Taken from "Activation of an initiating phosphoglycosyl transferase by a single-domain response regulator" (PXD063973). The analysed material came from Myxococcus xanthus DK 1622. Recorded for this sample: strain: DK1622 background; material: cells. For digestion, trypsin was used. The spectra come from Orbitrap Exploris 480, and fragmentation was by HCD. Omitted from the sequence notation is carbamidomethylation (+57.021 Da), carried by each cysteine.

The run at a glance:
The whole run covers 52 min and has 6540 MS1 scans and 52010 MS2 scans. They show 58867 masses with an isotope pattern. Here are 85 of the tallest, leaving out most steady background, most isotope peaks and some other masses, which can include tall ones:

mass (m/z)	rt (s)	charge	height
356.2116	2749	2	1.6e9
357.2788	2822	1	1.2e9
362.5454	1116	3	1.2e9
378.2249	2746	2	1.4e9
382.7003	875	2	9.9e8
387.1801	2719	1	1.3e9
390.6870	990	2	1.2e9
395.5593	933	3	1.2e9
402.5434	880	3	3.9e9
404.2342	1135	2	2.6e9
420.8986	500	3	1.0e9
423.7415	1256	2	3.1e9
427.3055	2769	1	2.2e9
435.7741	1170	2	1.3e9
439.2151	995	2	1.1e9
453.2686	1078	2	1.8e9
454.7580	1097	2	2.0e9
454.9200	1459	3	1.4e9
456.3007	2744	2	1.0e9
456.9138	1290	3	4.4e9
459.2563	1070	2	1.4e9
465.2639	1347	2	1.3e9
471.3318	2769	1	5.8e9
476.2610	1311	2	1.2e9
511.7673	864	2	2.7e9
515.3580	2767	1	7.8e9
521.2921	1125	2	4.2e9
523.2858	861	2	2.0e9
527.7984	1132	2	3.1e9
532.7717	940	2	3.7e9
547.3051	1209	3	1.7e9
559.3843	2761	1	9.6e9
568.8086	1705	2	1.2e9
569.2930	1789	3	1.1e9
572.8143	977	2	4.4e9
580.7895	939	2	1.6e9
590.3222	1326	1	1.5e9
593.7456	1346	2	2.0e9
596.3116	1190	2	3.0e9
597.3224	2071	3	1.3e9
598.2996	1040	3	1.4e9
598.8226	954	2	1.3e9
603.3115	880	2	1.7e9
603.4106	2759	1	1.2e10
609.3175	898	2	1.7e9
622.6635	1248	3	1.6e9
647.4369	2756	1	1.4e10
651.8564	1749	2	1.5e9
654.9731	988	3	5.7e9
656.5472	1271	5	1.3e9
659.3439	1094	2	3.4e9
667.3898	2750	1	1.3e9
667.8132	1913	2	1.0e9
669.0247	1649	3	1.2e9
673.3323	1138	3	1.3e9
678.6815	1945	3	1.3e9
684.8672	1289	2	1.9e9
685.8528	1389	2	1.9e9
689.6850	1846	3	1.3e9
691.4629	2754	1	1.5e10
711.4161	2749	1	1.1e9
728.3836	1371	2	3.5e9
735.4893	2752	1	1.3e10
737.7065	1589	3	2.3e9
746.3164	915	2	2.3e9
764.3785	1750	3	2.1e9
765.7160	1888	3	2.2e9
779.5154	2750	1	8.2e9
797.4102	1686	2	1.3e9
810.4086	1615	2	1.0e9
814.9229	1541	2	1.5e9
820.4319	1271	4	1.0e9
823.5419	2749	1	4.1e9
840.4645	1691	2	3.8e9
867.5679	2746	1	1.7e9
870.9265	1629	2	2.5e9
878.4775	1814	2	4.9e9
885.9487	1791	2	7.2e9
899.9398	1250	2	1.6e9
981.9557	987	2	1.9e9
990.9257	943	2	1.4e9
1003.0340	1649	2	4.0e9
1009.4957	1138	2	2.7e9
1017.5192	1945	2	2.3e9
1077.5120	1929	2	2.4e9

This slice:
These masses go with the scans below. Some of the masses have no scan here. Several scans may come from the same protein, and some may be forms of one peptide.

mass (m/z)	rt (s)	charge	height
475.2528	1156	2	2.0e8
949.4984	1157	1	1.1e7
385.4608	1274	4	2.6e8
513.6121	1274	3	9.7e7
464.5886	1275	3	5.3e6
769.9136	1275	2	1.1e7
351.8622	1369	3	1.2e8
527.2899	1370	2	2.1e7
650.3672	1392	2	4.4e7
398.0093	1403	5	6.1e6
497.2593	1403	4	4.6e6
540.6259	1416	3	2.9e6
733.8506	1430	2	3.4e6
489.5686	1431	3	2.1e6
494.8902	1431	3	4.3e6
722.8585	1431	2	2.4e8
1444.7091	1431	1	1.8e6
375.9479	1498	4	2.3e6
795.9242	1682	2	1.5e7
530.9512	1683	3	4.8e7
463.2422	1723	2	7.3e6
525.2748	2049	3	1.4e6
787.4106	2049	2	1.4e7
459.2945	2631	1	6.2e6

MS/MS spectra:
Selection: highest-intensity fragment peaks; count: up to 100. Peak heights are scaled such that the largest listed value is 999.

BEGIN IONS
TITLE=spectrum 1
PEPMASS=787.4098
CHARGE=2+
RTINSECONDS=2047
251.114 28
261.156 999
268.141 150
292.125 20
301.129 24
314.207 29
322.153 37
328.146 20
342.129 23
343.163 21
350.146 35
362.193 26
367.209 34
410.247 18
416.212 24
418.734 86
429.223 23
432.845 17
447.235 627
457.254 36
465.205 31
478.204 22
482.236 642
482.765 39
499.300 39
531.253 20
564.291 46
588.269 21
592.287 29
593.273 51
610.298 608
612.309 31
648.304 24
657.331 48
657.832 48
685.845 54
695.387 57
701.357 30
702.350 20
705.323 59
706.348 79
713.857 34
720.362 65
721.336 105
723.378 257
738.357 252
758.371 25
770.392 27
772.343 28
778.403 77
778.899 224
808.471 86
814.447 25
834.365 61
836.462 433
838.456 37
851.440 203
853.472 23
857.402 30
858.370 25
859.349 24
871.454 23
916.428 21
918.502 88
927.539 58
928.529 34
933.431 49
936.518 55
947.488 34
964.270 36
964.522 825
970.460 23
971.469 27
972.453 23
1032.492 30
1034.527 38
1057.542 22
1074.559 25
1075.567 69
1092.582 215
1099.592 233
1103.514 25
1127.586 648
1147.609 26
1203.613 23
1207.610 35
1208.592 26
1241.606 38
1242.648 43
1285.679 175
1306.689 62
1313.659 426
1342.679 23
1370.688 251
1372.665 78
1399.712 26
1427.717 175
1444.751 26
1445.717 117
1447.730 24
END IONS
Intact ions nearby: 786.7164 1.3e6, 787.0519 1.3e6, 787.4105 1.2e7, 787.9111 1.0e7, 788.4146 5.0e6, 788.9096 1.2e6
Peak identities: b2-NH3 at 251.114, y3 at 261.156, b2 at 268.141, int WGG at 301.129, int VDQ at 343.163, b6^2 at 362.193, b3 at 367.209, b7^2 at 418.734, y4-H2O at 429.223, y4 at 447.235, b4-NH3 at 465.205, b4 at 482.236, b8^2 at 482.765, b9^2 at 564.291, b5-H2O at 592.287, b5-NH3 at 593.273, b5 at 610.298, b10^2 at 657.331, b10^2+i at 657.832, b11^2 at 685.845, a6 at 695.387, b6-NH3 at 706.348, y6-NH3 at 721.336, b6 at 723.378, y6 at 738.357, precursor-H2O^2 at 778.403, precursor-NH3^2 at 778.899, a7 at 808.471, b7 at 836.462, y7 at 851.440, b8-NH3 at 947.488, b8 at 964.522, y9-NH3 at 1075.567, y9 at 1092.582, a9 at 1099.592, b9 at 1127.586, y10 at 1207.610, y11 at 1306.689, b10 at 1313.659, b11 at 1370.688, a12 at 1399.712, b12 at 1427.717
Top hit: (pyro)-QRVDQLLQYWGGK
Match confidence: 0.99
Another precursor seems to contribute: TVILLYSDVLGPQR (2+), giving b3 at 314.207, y4 at 457.254, y9 at 1034.527, y10 at 1147.609

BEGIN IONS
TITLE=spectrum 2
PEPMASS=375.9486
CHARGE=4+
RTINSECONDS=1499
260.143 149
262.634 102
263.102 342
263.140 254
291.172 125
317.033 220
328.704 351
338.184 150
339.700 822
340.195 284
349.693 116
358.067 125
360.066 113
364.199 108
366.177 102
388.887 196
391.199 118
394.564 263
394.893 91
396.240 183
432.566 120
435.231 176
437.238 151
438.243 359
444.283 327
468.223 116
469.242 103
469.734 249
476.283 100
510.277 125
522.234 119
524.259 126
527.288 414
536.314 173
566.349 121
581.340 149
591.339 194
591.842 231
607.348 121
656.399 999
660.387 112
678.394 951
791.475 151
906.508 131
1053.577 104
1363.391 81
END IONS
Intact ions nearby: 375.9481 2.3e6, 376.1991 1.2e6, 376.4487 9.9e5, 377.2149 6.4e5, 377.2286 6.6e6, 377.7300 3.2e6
Peak identities: int MK at 260.143, int FD at 263.102, y5^2 at 291.172, int HSL at 338.184, y6^2 at 339.700, int KFD at 391.199, y10^3 at 394.564, y7^2 at 396.240, y11^3 at 438.243, y4 at 444.283, y9^2 at 527.288, y5 at 581.340, y10^2 at 591.339, y10^2+i at 591.842, y6-H2O at 660.387, y6 at 678.394, y7 at 791.475, y8 at 906.508, y9 at 1053.577
Top hit: GMMKFDIPHSLPK
Match confidence: 0.99

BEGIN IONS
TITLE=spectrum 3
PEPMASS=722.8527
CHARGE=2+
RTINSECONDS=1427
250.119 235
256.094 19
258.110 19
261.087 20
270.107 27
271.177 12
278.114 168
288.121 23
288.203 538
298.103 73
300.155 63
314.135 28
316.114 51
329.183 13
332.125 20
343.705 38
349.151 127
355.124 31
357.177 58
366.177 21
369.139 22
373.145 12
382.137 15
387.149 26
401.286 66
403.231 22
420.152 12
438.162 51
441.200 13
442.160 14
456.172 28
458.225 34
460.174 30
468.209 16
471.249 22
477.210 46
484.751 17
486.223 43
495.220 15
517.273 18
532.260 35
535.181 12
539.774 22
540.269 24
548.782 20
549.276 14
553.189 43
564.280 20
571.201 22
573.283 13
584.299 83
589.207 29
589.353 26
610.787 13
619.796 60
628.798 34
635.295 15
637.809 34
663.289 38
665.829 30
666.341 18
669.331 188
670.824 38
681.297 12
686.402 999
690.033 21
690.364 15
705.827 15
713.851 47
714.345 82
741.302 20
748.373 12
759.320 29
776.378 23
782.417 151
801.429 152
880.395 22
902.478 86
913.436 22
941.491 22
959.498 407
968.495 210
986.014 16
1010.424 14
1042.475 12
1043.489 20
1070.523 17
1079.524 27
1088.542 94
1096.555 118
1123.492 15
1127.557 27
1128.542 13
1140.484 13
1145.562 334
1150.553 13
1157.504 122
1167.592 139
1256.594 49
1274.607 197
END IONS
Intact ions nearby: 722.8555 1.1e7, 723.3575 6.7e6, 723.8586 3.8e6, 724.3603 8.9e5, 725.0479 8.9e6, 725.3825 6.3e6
Peak identities: int DPG at 270.107, y2-NH3 at 271.177, int EGT at 288.121, y2 at 288.203, int EGE-H2O at 298.103, b3 at 300.155, int TDP at 314.135, int EGE at 316.114, a4 at 329.183, b4 at 357.177, y3 at 401.286, a5 at 458.225, b5-H2O at 468.209, y9-H2O^2 at 471.249, b5 at 486.223, y11-H2O^2 at 564.280, y11^2 at 573.283, y5 at 589.353, y12-H2O^2 at 628.798, y12^2 at 637.809, y6 at 686.402, precursor-H2O^2 at 713.851, precursor-NH3^2 at 714.345, b8-H2O at 741.302, b8 at 759.320, y7 at 801.429, y8 at 902.478, y9-H2O at 941.491, y9 at 959.498, y10-H2O at 1070.523, y10 at 1088.542, y11-H2O at 1127.557, y11-NH3 at 1128.542, y11 at 1145.562, y12-H2O at 1256.594, y12 at 1274.607
Top hit: AVEGEGTDPGMLLR
Match confidence: 0.90
Another precursor seems to contribute: NYAQWLHEDIR (2+), giving b2 at 278.114, b3 at 349.151, y3 at 403.231, b4 at 477.210, b5 at 663.289, y5 at 669.331, b6 at 776.378, y6 at 782.417, b7 at 913.436, y7 at 968.495, b8 at 1042.475, y8 at 1096.555, b9 at 1157.504, y9 at 1167.592

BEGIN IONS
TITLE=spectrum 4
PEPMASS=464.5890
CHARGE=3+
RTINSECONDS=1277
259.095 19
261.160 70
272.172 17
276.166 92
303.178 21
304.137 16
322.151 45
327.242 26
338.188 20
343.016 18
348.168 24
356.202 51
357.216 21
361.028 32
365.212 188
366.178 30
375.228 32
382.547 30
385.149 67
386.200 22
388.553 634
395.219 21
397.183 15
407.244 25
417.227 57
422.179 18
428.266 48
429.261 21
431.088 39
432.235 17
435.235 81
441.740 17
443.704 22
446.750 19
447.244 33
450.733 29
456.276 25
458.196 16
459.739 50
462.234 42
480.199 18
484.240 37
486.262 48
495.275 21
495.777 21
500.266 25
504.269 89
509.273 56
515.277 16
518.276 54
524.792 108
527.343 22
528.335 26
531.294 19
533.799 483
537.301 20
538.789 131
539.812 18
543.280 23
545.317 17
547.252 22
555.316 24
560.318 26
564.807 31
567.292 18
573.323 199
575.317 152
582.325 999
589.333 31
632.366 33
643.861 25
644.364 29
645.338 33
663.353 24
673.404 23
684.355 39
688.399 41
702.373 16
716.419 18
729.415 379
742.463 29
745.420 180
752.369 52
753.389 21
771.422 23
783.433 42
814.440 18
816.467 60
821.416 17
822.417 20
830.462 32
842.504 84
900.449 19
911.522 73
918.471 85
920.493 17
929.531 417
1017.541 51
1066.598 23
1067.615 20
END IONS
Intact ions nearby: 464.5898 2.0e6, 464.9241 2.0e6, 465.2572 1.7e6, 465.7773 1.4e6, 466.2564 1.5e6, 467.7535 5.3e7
Peak identities: int EE at 259.095, int PHS at 322.151, y6-H2O^2 at 356.202, y3-H2O at 357.216, y6^2 at 365.212, y3 at 375.228, y10^3 at 388.553, int IPHS at 435.235, int PKEE at 484.240, y4-H2O at 486.262, b9-H2O^2 at 500.266, y4 at 504.269, b9^2 at 509.273, y9-H2O^2 at 524.792, y9^2 at 533.799, y10-H2O^2 at 573.323, y10^2 at 582.325, y5 at 632.366, b6-H2O at 645.338, b6 at 663.353, y6 at 729.415, y7 at 842.504, y8-H2O at 911.522, y8 at 929.531, b9 at 1017.541, y9 at 1066.598
Top hit: DIPHSLPKEEVK
Match confidence: 0.99

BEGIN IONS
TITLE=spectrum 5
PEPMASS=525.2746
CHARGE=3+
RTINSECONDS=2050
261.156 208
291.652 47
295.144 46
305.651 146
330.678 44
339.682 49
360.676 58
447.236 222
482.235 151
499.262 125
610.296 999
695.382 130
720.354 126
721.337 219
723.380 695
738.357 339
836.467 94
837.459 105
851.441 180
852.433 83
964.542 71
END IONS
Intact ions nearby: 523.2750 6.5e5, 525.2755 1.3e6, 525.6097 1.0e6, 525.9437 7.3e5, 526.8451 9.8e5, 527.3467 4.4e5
Same neutral mass as scan 1, at another charge and at about the same time. Recurring here: that scan's b4, b5, b6, b7, y3, y4, y6 and y7.
Peak identities: y3 at 261.156, b5^2 at 305.651, y4 at 447.236, b4 at 482.235, int RVDQ at 499.262, b5 at 610.296, a6 at 695.382, y6-NH3 at 721.337, b6 at 723.380, y6 at 738.357, b7 at 836.467, y7 at 851.441
Top hit: (pyro)-QRVDQLLQYWGGK
Match confidence: 0.99

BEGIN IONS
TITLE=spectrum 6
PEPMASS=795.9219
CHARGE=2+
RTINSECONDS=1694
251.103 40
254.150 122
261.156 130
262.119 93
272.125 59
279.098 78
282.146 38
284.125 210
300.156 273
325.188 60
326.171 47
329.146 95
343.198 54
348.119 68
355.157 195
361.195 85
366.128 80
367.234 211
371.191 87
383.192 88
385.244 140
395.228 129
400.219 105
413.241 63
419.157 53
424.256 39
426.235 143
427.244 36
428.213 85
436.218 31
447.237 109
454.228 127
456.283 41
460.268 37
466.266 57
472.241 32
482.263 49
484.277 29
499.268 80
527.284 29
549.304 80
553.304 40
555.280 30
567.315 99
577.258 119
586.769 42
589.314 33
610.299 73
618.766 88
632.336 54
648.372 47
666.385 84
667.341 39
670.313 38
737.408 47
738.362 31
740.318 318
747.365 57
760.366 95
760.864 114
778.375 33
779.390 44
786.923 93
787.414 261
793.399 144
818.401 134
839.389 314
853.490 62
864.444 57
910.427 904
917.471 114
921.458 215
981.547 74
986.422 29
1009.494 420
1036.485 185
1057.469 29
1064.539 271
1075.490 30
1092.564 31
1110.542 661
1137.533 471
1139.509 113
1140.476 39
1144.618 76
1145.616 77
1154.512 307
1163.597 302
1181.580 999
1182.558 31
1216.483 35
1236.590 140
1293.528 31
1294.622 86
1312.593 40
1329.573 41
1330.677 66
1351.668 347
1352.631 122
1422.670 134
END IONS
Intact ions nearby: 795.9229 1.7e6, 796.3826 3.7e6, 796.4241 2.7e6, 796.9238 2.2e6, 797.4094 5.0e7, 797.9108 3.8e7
Relative to scan 1, the neutral mass is about 17.02 Da heavier. Shared peaks include scan 1's y3, y4, y6 and y9. Moved by the same mass, divided by the ion's charge: scan 1's b4 to 499.268, b7 to 853.490, b7^2 to 427.244, b8 to 981.547, b9 to 1144.618.
Peak identities: y3 at 261.156, b7^2 at 427.244, y4 at 447.237, b8-H2O^2 at 482.263, b4 at 499.268, y5 at 610.299, y6 at 738.362, precursor-H2O^2 at 786.923, precursor-NH3^2 at 787.414, b7 at 853.490, b8 at 981.547, y9 at 1092.564, b9 at 1144.618, b9+i at 1145.616, b10 at 1330.677
Top hit: QRVDQLLQYWGGK
Match confidence: 0.90
Another precursor seems to contribute: GVDGVVFVADSQIER (2+), giving b3 at 272.125, b4 at 329.146, b5 at 428.213, b6 at 527.284, y5 at 632.336, y6 at 747.365, y7 at 818.401, y8 at 917.471, y9 at 1064.539

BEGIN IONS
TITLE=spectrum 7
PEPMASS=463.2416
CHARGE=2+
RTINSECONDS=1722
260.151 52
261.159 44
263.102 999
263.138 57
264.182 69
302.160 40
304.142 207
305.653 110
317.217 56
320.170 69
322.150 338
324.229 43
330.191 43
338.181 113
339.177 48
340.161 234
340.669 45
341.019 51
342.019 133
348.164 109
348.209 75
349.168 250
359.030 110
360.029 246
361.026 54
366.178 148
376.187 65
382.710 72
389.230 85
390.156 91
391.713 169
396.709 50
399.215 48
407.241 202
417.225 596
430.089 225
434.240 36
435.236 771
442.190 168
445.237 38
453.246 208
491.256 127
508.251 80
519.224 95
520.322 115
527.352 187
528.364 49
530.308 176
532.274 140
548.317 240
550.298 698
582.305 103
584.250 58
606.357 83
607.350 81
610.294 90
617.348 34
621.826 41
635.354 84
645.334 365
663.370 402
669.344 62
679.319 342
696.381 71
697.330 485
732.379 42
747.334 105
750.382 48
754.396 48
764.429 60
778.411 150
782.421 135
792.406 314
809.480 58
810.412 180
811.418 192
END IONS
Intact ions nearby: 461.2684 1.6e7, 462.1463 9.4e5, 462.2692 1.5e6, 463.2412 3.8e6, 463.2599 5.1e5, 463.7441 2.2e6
Peak identities: b2 at 263.102, int PHS-H2O at 304.142, b5^2 at 305.653, int HSL-H2O at 320.170, int PHS at 322.150, int HSL at 338.181, b6-H2O^2 at 340.161, b6^2 at 349.168, b3 at 376.187, b7-H2O^2 at 396.709, y4-H2O at 435.236, y4 at 453.246, y5 at 550.298, a5 at 582.305, b5 at 610.294, b6-H2O at 679.319, b6 at 697.330, y7 at 778.411, a7 at 782.421, b7-H2O at 792.406, b7 at 810.412
Top hit: FDIPHSLP
Match confidence: 0.99

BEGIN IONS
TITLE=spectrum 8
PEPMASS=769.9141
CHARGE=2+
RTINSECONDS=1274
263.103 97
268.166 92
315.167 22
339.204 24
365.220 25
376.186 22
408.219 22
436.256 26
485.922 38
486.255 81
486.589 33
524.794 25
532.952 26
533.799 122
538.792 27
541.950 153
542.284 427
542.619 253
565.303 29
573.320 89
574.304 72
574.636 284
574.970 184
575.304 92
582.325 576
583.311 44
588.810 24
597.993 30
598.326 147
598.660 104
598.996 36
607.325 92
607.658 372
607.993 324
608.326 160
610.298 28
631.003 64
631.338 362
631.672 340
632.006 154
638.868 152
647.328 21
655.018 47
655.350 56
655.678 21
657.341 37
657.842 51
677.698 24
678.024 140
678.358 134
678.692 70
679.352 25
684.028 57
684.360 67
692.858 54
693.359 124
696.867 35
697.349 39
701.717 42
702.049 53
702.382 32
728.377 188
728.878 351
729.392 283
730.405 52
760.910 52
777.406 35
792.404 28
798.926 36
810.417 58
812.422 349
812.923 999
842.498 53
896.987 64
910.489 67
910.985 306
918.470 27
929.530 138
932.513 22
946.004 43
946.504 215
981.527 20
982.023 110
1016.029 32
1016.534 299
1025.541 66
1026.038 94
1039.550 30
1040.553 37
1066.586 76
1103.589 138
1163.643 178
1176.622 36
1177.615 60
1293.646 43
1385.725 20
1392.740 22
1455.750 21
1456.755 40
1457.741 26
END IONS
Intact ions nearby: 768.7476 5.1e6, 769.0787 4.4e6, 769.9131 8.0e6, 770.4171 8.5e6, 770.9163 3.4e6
Relative to scan 4, the neutral mass is about 147.07 Da heavier. The two peak together, so the shorter may have broken off the longer in the ion source. Shared peaks include scan 4's y7, y8, y9, y9^2 and y10^2. Moved by the same mass: scan 4's b6 to 810.417 (b7 here).
Peak identities: b2 at 263.103, b3 at 376.186, y4-H2O at 486.255, y9-H2O^2 at 524.794, y9^2 at 533.799, y10-H2O^2 at 573.320, y10^2 at 582.325, b5 at 610.298, y11^2 at 638.868, b11^2 at 647.328, b12^2 at 696.867, precursor-H2O^2 at 760.910, b7-H2O at 792.404, b7 at 810.417, y7 at 842.498, y8 at 929.530, y9 at 1066.586, y10 at 1163.643, b11 at 1293.646
Top hit: FDIPHSLPKEEVK
Match confidence: 0.99

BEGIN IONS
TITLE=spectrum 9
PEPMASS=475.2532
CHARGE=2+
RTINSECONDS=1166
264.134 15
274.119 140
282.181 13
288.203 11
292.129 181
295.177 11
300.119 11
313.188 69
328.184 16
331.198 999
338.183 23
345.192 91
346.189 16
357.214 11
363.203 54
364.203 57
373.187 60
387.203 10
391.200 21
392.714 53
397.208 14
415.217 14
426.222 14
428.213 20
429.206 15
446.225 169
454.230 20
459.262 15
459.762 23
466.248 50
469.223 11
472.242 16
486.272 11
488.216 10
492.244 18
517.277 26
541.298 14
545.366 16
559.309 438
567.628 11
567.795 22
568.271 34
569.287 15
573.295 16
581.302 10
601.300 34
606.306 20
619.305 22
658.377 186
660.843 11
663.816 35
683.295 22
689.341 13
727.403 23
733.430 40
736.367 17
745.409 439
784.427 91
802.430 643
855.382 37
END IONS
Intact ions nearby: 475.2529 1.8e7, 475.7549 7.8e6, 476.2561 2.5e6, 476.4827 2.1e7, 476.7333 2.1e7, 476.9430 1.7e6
Peak identities: a3 at 264.134, b3-H2O at 274.119, b3 at 292.129, int DPS at 300.119, y3-H2O at 313.188, int VLD at 328.184, y3 at 331.198, int GSVL at 357.214, a4 at 363.203, y7-H2O^2 at 364.203, b4-H2O at 373.187, b4 at 391.200, y8-H2O^2 at 392.714, int SVLD at 415.217, y4-H2O at 428.213, y4 at 446.225, precursor-H2O^2 at 466.248, b5-H2O at 486.272, y5-H2O at 541.298, y5 at 559.309, b6-H2O at 601.300, b6 at 619.305, y6 at 658.377, y7-H2O at 727.403, y7 at 745.409, y8-H2O at 784.427, y8 at 802.430
Top hit: FGSVLDPSK
Match confidence: 0.99

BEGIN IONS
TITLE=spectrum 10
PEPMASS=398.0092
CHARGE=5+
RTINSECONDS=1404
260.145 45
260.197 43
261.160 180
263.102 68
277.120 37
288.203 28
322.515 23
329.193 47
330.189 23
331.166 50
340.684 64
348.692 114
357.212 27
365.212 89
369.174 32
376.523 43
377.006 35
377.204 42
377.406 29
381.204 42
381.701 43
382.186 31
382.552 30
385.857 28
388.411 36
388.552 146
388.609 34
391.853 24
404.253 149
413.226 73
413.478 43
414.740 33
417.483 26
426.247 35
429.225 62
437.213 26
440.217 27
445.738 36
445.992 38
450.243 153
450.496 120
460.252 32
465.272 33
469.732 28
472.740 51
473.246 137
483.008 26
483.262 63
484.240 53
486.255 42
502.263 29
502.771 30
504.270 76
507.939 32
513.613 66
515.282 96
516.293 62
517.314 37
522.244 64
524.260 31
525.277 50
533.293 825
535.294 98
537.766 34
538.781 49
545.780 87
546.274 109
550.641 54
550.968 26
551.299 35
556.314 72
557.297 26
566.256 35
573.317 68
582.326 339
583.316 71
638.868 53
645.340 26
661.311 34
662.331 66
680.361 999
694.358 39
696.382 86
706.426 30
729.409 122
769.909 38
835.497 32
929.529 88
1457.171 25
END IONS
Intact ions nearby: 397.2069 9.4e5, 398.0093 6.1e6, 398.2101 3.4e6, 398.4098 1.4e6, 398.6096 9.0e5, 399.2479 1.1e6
Relative to scan 8, this peptide measures about 447.20 Da heavier. Recurring here: that scan's y8, y10^2 and y11^2.
Peak identities: y3-H2O at 357.212, y6^2 at 365.212, b10^3 at 382.186, y10^3 at 388.552, y11^3 at 426.247, y8^2 at 465.272, int PKEE at 484.240, y4-H2O at 486.255, y4 at 504.270, y13^3 at 513.613, y9-NH3^2 at 525.277, y14^3 at 556.314, y10-H2O^2 at 573.317, y10^2 at 582.326, y11^2 at 638.868, y12^2 at 696.382, y6 at 729.409, y13^2 at 769.909, y8 at 929.529
Top hit: GMMKFDIPHSLPKEEVK
Match confidence: 0.99

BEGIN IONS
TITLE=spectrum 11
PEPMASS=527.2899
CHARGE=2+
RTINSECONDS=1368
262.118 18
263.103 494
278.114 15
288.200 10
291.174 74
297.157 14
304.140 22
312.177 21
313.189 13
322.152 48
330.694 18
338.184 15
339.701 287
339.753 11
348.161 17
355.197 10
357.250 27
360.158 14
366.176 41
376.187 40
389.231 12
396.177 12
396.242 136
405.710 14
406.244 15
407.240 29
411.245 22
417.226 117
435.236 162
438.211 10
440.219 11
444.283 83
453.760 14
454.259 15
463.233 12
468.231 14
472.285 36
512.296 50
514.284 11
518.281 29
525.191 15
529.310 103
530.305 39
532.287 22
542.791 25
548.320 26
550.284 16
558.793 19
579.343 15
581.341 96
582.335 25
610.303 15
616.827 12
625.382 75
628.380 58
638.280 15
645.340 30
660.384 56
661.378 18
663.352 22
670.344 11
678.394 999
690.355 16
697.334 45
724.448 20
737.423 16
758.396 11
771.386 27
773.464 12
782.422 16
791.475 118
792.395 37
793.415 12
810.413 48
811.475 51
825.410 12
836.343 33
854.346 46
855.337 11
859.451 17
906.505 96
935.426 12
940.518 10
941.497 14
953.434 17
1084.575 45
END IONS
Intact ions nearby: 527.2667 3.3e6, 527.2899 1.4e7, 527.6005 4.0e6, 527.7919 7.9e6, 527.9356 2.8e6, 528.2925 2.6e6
Compared with scan 7, the neutral mass is about 128.10 Da heavier. Recurring here: that scan's b2, b3, b5, b6 and b7. Shifted by that mass: scan 7's y4 to 581.341 (y5 here), y5 to 678.394 (y6 here), y7 to 906.505 (y8 here).
Peak identities: b2 at 263.103, y5^2 at 291.174, int PHS-H2O at 304.140, int PHS at 322.152, y6-H2O^2 at 330.694, int HSL at 338.184, y6^2 at 339.701, y3 at 357.250, b3 at 376.187, y7^2 at 396.242, b7^2 at 405.710, int IPHS at 435.236, y4 at 444.283, y8^2 at 453.760, y8^2+i at 454.259, int DIPH at 463.233, precursor-H2O^2 at 518.281, int PHSLP at 532.287, y5 at 581.341, b5 at 610.303, y6-H2O at 660.384, y6 at 678.394, b6 at 697.334, y7-H2O at 773.464, a7 at 782.422, y7 at 791.475, b7 at 810.413, y8 at 906.505
Top hit: FDIPHSLPK
Match confidence: 0.99

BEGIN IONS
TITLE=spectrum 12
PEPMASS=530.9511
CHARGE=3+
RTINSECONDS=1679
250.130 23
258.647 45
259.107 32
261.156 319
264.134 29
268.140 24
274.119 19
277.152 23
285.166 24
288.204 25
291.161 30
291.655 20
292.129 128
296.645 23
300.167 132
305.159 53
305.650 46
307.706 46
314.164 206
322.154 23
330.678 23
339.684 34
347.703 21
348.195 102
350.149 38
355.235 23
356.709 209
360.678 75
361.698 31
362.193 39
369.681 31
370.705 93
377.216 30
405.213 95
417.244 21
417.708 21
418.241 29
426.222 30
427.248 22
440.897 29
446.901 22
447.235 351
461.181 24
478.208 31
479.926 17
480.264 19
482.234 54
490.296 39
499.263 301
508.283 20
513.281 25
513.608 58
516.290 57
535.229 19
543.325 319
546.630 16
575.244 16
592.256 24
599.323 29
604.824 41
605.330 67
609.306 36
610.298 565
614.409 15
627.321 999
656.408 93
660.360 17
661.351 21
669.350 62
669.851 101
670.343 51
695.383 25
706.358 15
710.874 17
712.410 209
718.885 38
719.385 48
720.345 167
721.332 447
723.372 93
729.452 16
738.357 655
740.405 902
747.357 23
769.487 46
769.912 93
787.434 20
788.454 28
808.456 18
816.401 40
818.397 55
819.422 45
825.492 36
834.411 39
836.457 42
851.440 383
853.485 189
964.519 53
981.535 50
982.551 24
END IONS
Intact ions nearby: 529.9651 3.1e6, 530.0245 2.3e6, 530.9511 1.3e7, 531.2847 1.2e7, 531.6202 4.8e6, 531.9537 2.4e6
Same neutral mass as scan 6, at another charge and at about the same time. The peaks in common include that scan's b4, b7, b7^2, b8, y3, y4, y5 and y6.
Peak identities: b4^2 at 250.130, y3 at 261.156, b2-NH3 at 268.140, b2 at 285.166, b5-H2O^2 at 305.159, y5^2 at 305.650, b5^2 at 314.164, int YW-CO at 322.154, int YW at 350.149, int QLL at 355.235, b6-H2O^2 at 361.698, b6-NH3^2 at 362.193, y6^2 at 369.681, b6^2 at 370.705, y7-NH3^2 at 417.708, b7-H2O^2 at 418.241, y7^2 at 426.222, b7^2 at 427.248, y4 at 447.235, int QYW at 478.208, b4-NH3 at 482.234, b4 at 499.263, int QYWG at 535.229, a5 at 599.323, b5-H2O at 609.306, y5 at 610.298, b5 at 627.321, a6 at 712.410, y6-NH3 at 721.332, b6-NH3 at 723.372, y6 at 738.357, b6 at 740.405, a7 at 825.492, y7-NH3 at 834.411, b7-NH3 at 836.457, y7 at 851.440, b7 at 853.485, y8 at 964.519, b8 at 981.535
Top hit: QRVDQLLQYWGGK
Match confidence: 0.99
Another precursor seems to contribute: GAYLLPLSAR (2+), giving b3 at 292.129, b4 at 405.213, y5 at 543.325, y6 at 656.408, y7 at 769.487

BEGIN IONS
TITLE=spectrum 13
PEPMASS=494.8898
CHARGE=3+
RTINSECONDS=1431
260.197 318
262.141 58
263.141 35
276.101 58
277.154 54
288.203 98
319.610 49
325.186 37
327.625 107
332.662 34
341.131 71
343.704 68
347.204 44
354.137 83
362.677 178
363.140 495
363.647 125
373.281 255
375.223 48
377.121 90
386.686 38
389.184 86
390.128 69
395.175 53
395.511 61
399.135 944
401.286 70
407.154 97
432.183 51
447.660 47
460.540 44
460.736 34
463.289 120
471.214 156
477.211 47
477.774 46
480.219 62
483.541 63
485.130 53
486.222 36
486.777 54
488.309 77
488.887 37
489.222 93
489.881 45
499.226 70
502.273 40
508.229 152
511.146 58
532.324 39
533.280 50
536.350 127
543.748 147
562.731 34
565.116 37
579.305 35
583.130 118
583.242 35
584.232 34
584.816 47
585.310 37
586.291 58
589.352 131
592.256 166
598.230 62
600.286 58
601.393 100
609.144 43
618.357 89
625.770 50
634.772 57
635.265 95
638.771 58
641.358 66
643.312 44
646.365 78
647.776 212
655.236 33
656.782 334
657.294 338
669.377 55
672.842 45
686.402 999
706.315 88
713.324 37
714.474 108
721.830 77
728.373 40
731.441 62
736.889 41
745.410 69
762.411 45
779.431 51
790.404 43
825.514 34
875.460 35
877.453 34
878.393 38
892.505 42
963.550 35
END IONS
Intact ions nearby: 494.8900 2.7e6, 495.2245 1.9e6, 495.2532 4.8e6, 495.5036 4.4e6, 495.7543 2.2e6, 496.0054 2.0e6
Relative to scan 3, the neutral mass is about 37.96 Da heavier. Recurring here: that scan's b5, y2, y3, y5 and y6. Shifted by that mass, divided by the ion's charge: that scan's y11^2 to 592.256, y12^2 to 656.782.
Peak identities: y2 at 288.203, y6^2 at 343.704, y11^3 at 395.175, y11^3+i at 395.511, y3 at 401.286, y13^3 at 471.214, b5 at 486.222, precursor-H2O^3 at 488.887, precursor-NH3^3 at 489.222, y9^2 at 499.226, y4 at 532.324, y5 at 589.352, y11^2 at 592.256, y12-H2O^2 at 647.776, y12^2 at 656.782, y6-NH3 at 669.377, y6 at 686.402, y13^2 at 706.315
Top hit: AVEGEGTDPGMLLR, carrying a calcium ion in place of two protons (+37.947 Da) at an undetermined site
Match confidence: 0.90

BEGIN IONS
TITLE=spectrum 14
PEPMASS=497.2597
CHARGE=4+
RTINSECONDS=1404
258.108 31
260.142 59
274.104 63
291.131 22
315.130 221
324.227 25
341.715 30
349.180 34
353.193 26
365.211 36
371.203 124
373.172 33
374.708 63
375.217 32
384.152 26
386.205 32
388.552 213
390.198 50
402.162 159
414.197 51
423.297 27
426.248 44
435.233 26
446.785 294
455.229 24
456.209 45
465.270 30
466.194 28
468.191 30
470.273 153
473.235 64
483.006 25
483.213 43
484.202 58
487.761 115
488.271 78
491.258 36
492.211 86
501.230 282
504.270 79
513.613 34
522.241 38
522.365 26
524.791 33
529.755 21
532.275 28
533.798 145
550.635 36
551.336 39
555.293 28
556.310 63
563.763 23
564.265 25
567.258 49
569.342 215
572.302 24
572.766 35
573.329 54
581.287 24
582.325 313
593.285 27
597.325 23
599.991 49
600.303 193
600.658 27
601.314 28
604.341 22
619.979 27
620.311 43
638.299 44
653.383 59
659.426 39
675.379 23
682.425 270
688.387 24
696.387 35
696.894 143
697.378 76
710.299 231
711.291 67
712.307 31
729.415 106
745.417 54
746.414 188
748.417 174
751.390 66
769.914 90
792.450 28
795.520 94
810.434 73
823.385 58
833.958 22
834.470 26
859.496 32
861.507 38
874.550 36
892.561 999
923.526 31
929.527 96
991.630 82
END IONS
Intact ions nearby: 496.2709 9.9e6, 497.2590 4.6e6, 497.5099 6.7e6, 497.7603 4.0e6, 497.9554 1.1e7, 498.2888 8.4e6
Same neutral mass as scan 10, in a different charge state and at about the same time. Shared peaks include scan 10's y8^2, y10^2, y10^3, y11^3, y12^2, y13^2, y13^3 and y14^3.
Peak identities: y6^2 at 365.211, y10^3 at 388.552, y11^3 at 426.248, int IPHS at 435.233, y8^2 at 465.270, y16^4 at 483.006, y4 at 504.270, y13^3 at 513.613, int MKFD at 522.241, y9-H2O^2 at 524.791, y9^2 at 533.798, y14^3 at 556.310, b10-H2O^2 at 563.763, b10-H2O^2+i at 564.265, b10^2 at 572.766, y10^2 at 582.325, y15^3 at 599.991, b11-H2O^2 at 620.311, y12^2 at 696.387, b6 at 710.299, y6 at 729.415, y13^2 at 769.914, b7 at 823.385, y14^2 at 833.958, y8 at 929.527
Top hit: GMMKFDIPHSLPKEEVK
Match confidence: 0.99
Another precursor seems to contribute: VSGEQVPLLVVHSK (3+), giving y3 at 371.203, b4 at 373.172, y4 at 470.273, b5 at 501.230, y5 at 569.342, b6 at 600.303, y6 at 682.425, b8 at 810.434, y8 at 892.561, b9 at 923.526, y9 at 991.630

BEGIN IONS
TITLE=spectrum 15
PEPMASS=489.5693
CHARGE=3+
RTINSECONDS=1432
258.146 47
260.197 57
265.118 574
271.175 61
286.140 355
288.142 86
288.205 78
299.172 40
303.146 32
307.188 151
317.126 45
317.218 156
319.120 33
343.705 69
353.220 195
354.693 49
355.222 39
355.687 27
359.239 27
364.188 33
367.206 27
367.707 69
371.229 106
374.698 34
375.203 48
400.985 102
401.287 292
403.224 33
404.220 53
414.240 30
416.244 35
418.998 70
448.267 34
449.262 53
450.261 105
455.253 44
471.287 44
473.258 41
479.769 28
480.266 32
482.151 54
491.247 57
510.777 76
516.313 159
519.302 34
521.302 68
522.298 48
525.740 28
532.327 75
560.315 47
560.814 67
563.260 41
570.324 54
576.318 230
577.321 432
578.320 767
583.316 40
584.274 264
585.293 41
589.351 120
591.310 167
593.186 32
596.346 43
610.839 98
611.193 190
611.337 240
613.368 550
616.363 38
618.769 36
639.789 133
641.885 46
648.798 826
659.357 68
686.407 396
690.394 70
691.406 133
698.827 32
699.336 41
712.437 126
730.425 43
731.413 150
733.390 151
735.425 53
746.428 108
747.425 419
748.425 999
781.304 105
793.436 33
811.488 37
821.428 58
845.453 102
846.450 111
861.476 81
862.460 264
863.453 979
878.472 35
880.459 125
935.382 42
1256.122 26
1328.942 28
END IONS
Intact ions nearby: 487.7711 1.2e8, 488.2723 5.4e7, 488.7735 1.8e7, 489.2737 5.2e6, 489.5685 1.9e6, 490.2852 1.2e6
Compared with scan 3, the neutral mass is about 22.00 Da heavier. Shared peaks include scan 3's y2, y3, y5 and y6. Shifted by that mass, divided by the ion's charge: that scan's b8 to 781.304, y11^2 to 584.274, y12^2 to 648.798.
Peak identities: y2-NH3 at 271.175, y2 at 288.205, y6^2 at 343.705, y3 at 401.287, y9^2 at 491.247, y4 at 532.327, y11^2 at 584.274, y5 at 589.351, y12-H2O^2 at 639.789, y12^2 at 648.798, y6 at 686.407, b8 at 781.304, b10 at 935.382
Top hit: AVEGEGTDPGMLLR with a sodium ion in place of a proton (+21.982 Da) (unlocalised)
Match confidence: 0.90

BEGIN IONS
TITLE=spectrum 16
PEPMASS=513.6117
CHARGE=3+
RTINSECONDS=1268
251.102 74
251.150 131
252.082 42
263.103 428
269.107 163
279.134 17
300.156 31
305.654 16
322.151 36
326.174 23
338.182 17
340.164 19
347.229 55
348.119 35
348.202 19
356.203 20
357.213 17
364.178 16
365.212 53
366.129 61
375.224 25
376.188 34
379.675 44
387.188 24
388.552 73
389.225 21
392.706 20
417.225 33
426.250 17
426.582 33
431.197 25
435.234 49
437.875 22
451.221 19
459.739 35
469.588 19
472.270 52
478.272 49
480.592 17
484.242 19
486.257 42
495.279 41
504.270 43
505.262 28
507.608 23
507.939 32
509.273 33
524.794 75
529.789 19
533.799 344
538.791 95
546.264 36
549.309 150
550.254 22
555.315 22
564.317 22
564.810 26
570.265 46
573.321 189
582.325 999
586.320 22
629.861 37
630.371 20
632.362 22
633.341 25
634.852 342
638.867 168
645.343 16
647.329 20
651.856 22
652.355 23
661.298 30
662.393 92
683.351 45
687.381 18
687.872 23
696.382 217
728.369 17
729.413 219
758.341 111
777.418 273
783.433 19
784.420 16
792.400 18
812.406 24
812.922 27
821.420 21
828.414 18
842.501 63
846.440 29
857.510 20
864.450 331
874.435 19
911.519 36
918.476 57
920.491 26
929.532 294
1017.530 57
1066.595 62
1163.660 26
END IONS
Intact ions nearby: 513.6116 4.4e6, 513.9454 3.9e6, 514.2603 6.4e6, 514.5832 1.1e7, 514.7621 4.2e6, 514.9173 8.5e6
Same neutral mass as scan 8, at another charge and at about the same time. The peaks in common include scan 8's b3, b11^2, y7, y8, y9, y9^2, y10^2 and y11^2.
Peak identities: b2 at 263.103, b5^2 at 305.654, int PHS at 322.151, int DIP at 326.174, int HSL at 338.182, b6-H2O^2 at 340.164, int IPH at 348.202, y6-H2O^2 at 356.203, y3-H2O at 357.213, y6^2 at 365.212, y3 at 375.224, b3 at 376.188, int KEE at 387.188, y10^3 at 388.552, y11^3 at 426.250, int IPHS at 435.234, int PKEE at 484.242, y4-H2O at 486.257, y4 at 504.270, precursor-H2O^3 at 507.608, precursor-NH3^3 at 507.939, y9-H2O^2 at 524.794, y9^2 at 533.799, y10-H2O^2 at 573.321, y10^2 at 582.325, y11-H2O^2 at 629.861, y5 at 632.362, y11^2 at 638.867, b11^2 at 647.329, y12-H2O^2 at 687.381, y12-NH3^2 at 687.872, y12^2 at 696.382, y6 at 729.413, b7-H2O at 792.400, y7 at 842.501, y8-H2O at 911.519, y8 at 929.532, y9 at 1066.595
Top hit: FDIPHSLPKEEVK
Match confidence: 0.99
Another precursor seems to contribute: YSDIAMLSK (2+), giving b2 at 251.102, y3 at 347.229, b3 at 366.129, y4 at 478.272, y5 at 549.309, b5 at 550.254, y6 at 662.393, y7 at 777.418, y8 at 864.450

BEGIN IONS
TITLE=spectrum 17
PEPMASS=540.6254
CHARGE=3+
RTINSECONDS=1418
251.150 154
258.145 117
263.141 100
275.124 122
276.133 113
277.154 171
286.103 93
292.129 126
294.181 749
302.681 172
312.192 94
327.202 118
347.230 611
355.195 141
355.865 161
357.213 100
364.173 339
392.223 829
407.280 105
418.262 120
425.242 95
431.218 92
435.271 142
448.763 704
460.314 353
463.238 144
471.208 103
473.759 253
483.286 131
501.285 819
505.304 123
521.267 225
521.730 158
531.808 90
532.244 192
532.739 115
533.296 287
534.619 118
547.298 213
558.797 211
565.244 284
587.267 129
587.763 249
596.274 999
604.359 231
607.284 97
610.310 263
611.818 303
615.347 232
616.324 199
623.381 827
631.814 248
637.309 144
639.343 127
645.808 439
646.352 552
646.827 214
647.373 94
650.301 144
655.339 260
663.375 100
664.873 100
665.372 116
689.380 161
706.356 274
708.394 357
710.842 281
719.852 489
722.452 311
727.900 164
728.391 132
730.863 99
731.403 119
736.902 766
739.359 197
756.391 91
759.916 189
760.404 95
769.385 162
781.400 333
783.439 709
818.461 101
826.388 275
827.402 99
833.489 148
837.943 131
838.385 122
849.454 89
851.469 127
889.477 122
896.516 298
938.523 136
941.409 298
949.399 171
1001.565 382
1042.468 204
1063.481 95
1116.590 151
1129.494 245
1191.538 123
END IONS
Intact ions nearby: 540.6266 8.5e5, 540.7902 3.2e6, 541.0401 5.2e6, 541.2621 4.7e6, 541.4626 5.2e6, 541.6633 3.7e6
Against scan 9, this peptide measures about 670.36 Da heavier. Recurring here: scan 9's b3. Shifted by that mass: scan 9's y3 to 1001.565 (y9 here), y4 to 1116.590 (y10 here).
Peak identities: b3 at 292.129, y3-NH3 at 357.213, y9^2 at 501.285, precursor-H2O^3 at 534.619, y10^2 at 558.797, y11^2 at 615.347, y12^2 at 664.873, y12^2+i at 665.372, y6 at 689.380, y13^2 at 708.394, y14-H2O^2 at 727.900, y14^2 at 736.902, y9 at 1001.565, y10 at 1116.590
Top hit: FGSVLDPSKSLDQVK
Match confidence: 0.99

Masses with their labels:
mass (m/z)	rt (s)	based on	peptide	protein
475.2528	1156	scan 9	FGSVLDPSK	Polyhydroxyalkanoic acid system protein (Q1D4W1)
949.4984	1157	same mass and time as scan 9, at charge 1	FGSVLDPSK	Polyhydroxyalkanoic acid system protein (Q1D4W1)
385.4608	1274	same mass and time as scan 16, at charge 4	FDIPHSLPKEEVK	Polyhydroxyalkanoic acid system protein (Q1D4W1)
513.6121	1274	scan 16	FDIPHSLPKEEVK	Polyhydroxyalkanoic acid system protein (Q1D4W1)
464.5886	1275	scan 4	DIPHSLPKEEVK	Polyhydroxyalkanoic acid system protein (Q1D4W1)
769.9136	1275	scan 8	FDIPHSLPKEEVK	Polyhydroxyalkanoic acid system protein (Q1D4W1)
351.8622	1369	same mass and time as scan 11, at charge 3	FDIPHSLPK	Polyhydroxyalkanoic acid system protein (Q1D4W1)
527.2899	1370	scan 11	FDIPHSLPK	Polyhydroxyalkanoic acid system protein (Q1D4W1)
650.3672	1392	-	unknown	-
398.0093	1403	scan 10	GMMKFDIPHSLPKEEVK	Polyhydroxyalkanoic acid system protein (Q1D4W1)
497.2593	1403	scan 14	GMMKFDIPHSLPKEEVK	Polyhydroxyalkanoic acid system protein (Q1D4W1)
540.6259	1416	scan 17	FGSVLDPSKSLDQVK	Polyhydroxyalkanoic acid system protein (Q1D4W1)
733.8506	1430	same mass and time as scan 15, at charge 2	AVEGEGTDPGMLLR plus a sodium ion in place of a proton (+21.982 Da), site not determined	Polyhydroxyalkanoic acid system protein (Q1D4W1)
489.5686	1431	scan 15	AVEGEGTDPGMLLR + a sodium ion in place of a proton (+21.982 Da) (site open)	Polyhydroxyalkanoic acid system protein (Q1D4W1)
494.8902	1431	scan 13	AVEGEGTDPGMLLR with a calcium ion in place of two protons (+37.947 Da); the site is not settled	Polyhydroxyalkanoic acid system protein (Q1D4W1)
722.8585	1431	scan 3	AVEGEGTDPGMLLR	Polyhydroxyalkanoic acid system protein (Q1D4W1)
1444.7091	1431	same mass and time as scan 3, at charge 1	AVEGEGTDPGMLLR	Polyhydroxyalkanoic acid system protein (Q1D4W1)
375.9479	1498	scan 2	GMMKFDIPHSLPK	Polyhydroxyalkanoic acid system protein (Q1D4W1)
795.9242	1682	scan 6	QRVDQLLQYWGGK	Polyhydroxyalkanoic acid system protein (Q1D4W1)
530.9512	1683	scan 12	QRVDQLLQYWGGK	Polyhydroxyalkanoic acid system protein (Q1D4W1)
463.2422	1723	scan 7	FDIPHSLP	Polyhydroxyalkanoic acid system protein (Q1D4W1)
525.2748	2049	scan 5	(pyro)-QRVDQLLQYWGGK	Polyhydroxyalkanoic acid system protein (Q1D4W1)
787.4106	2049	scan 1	(pyro)-QRVDQLLQYWGGK	Polyhydroxyalkanoic acid system protein (Q1D4W1)
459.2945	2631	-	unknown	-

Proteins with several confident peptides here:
- Scans 1, 2, 3, 4, 5, 6, 7, 8, 9, 10, 11, 12, 13, 14, 15, 16 and 17: 10 peptides of Polyhydroxyalkanoic acid system protein (MXAN_4137, Q1D4W1). These scans cover residues 2-31, 64-77 and 88-102 of its 106 residues.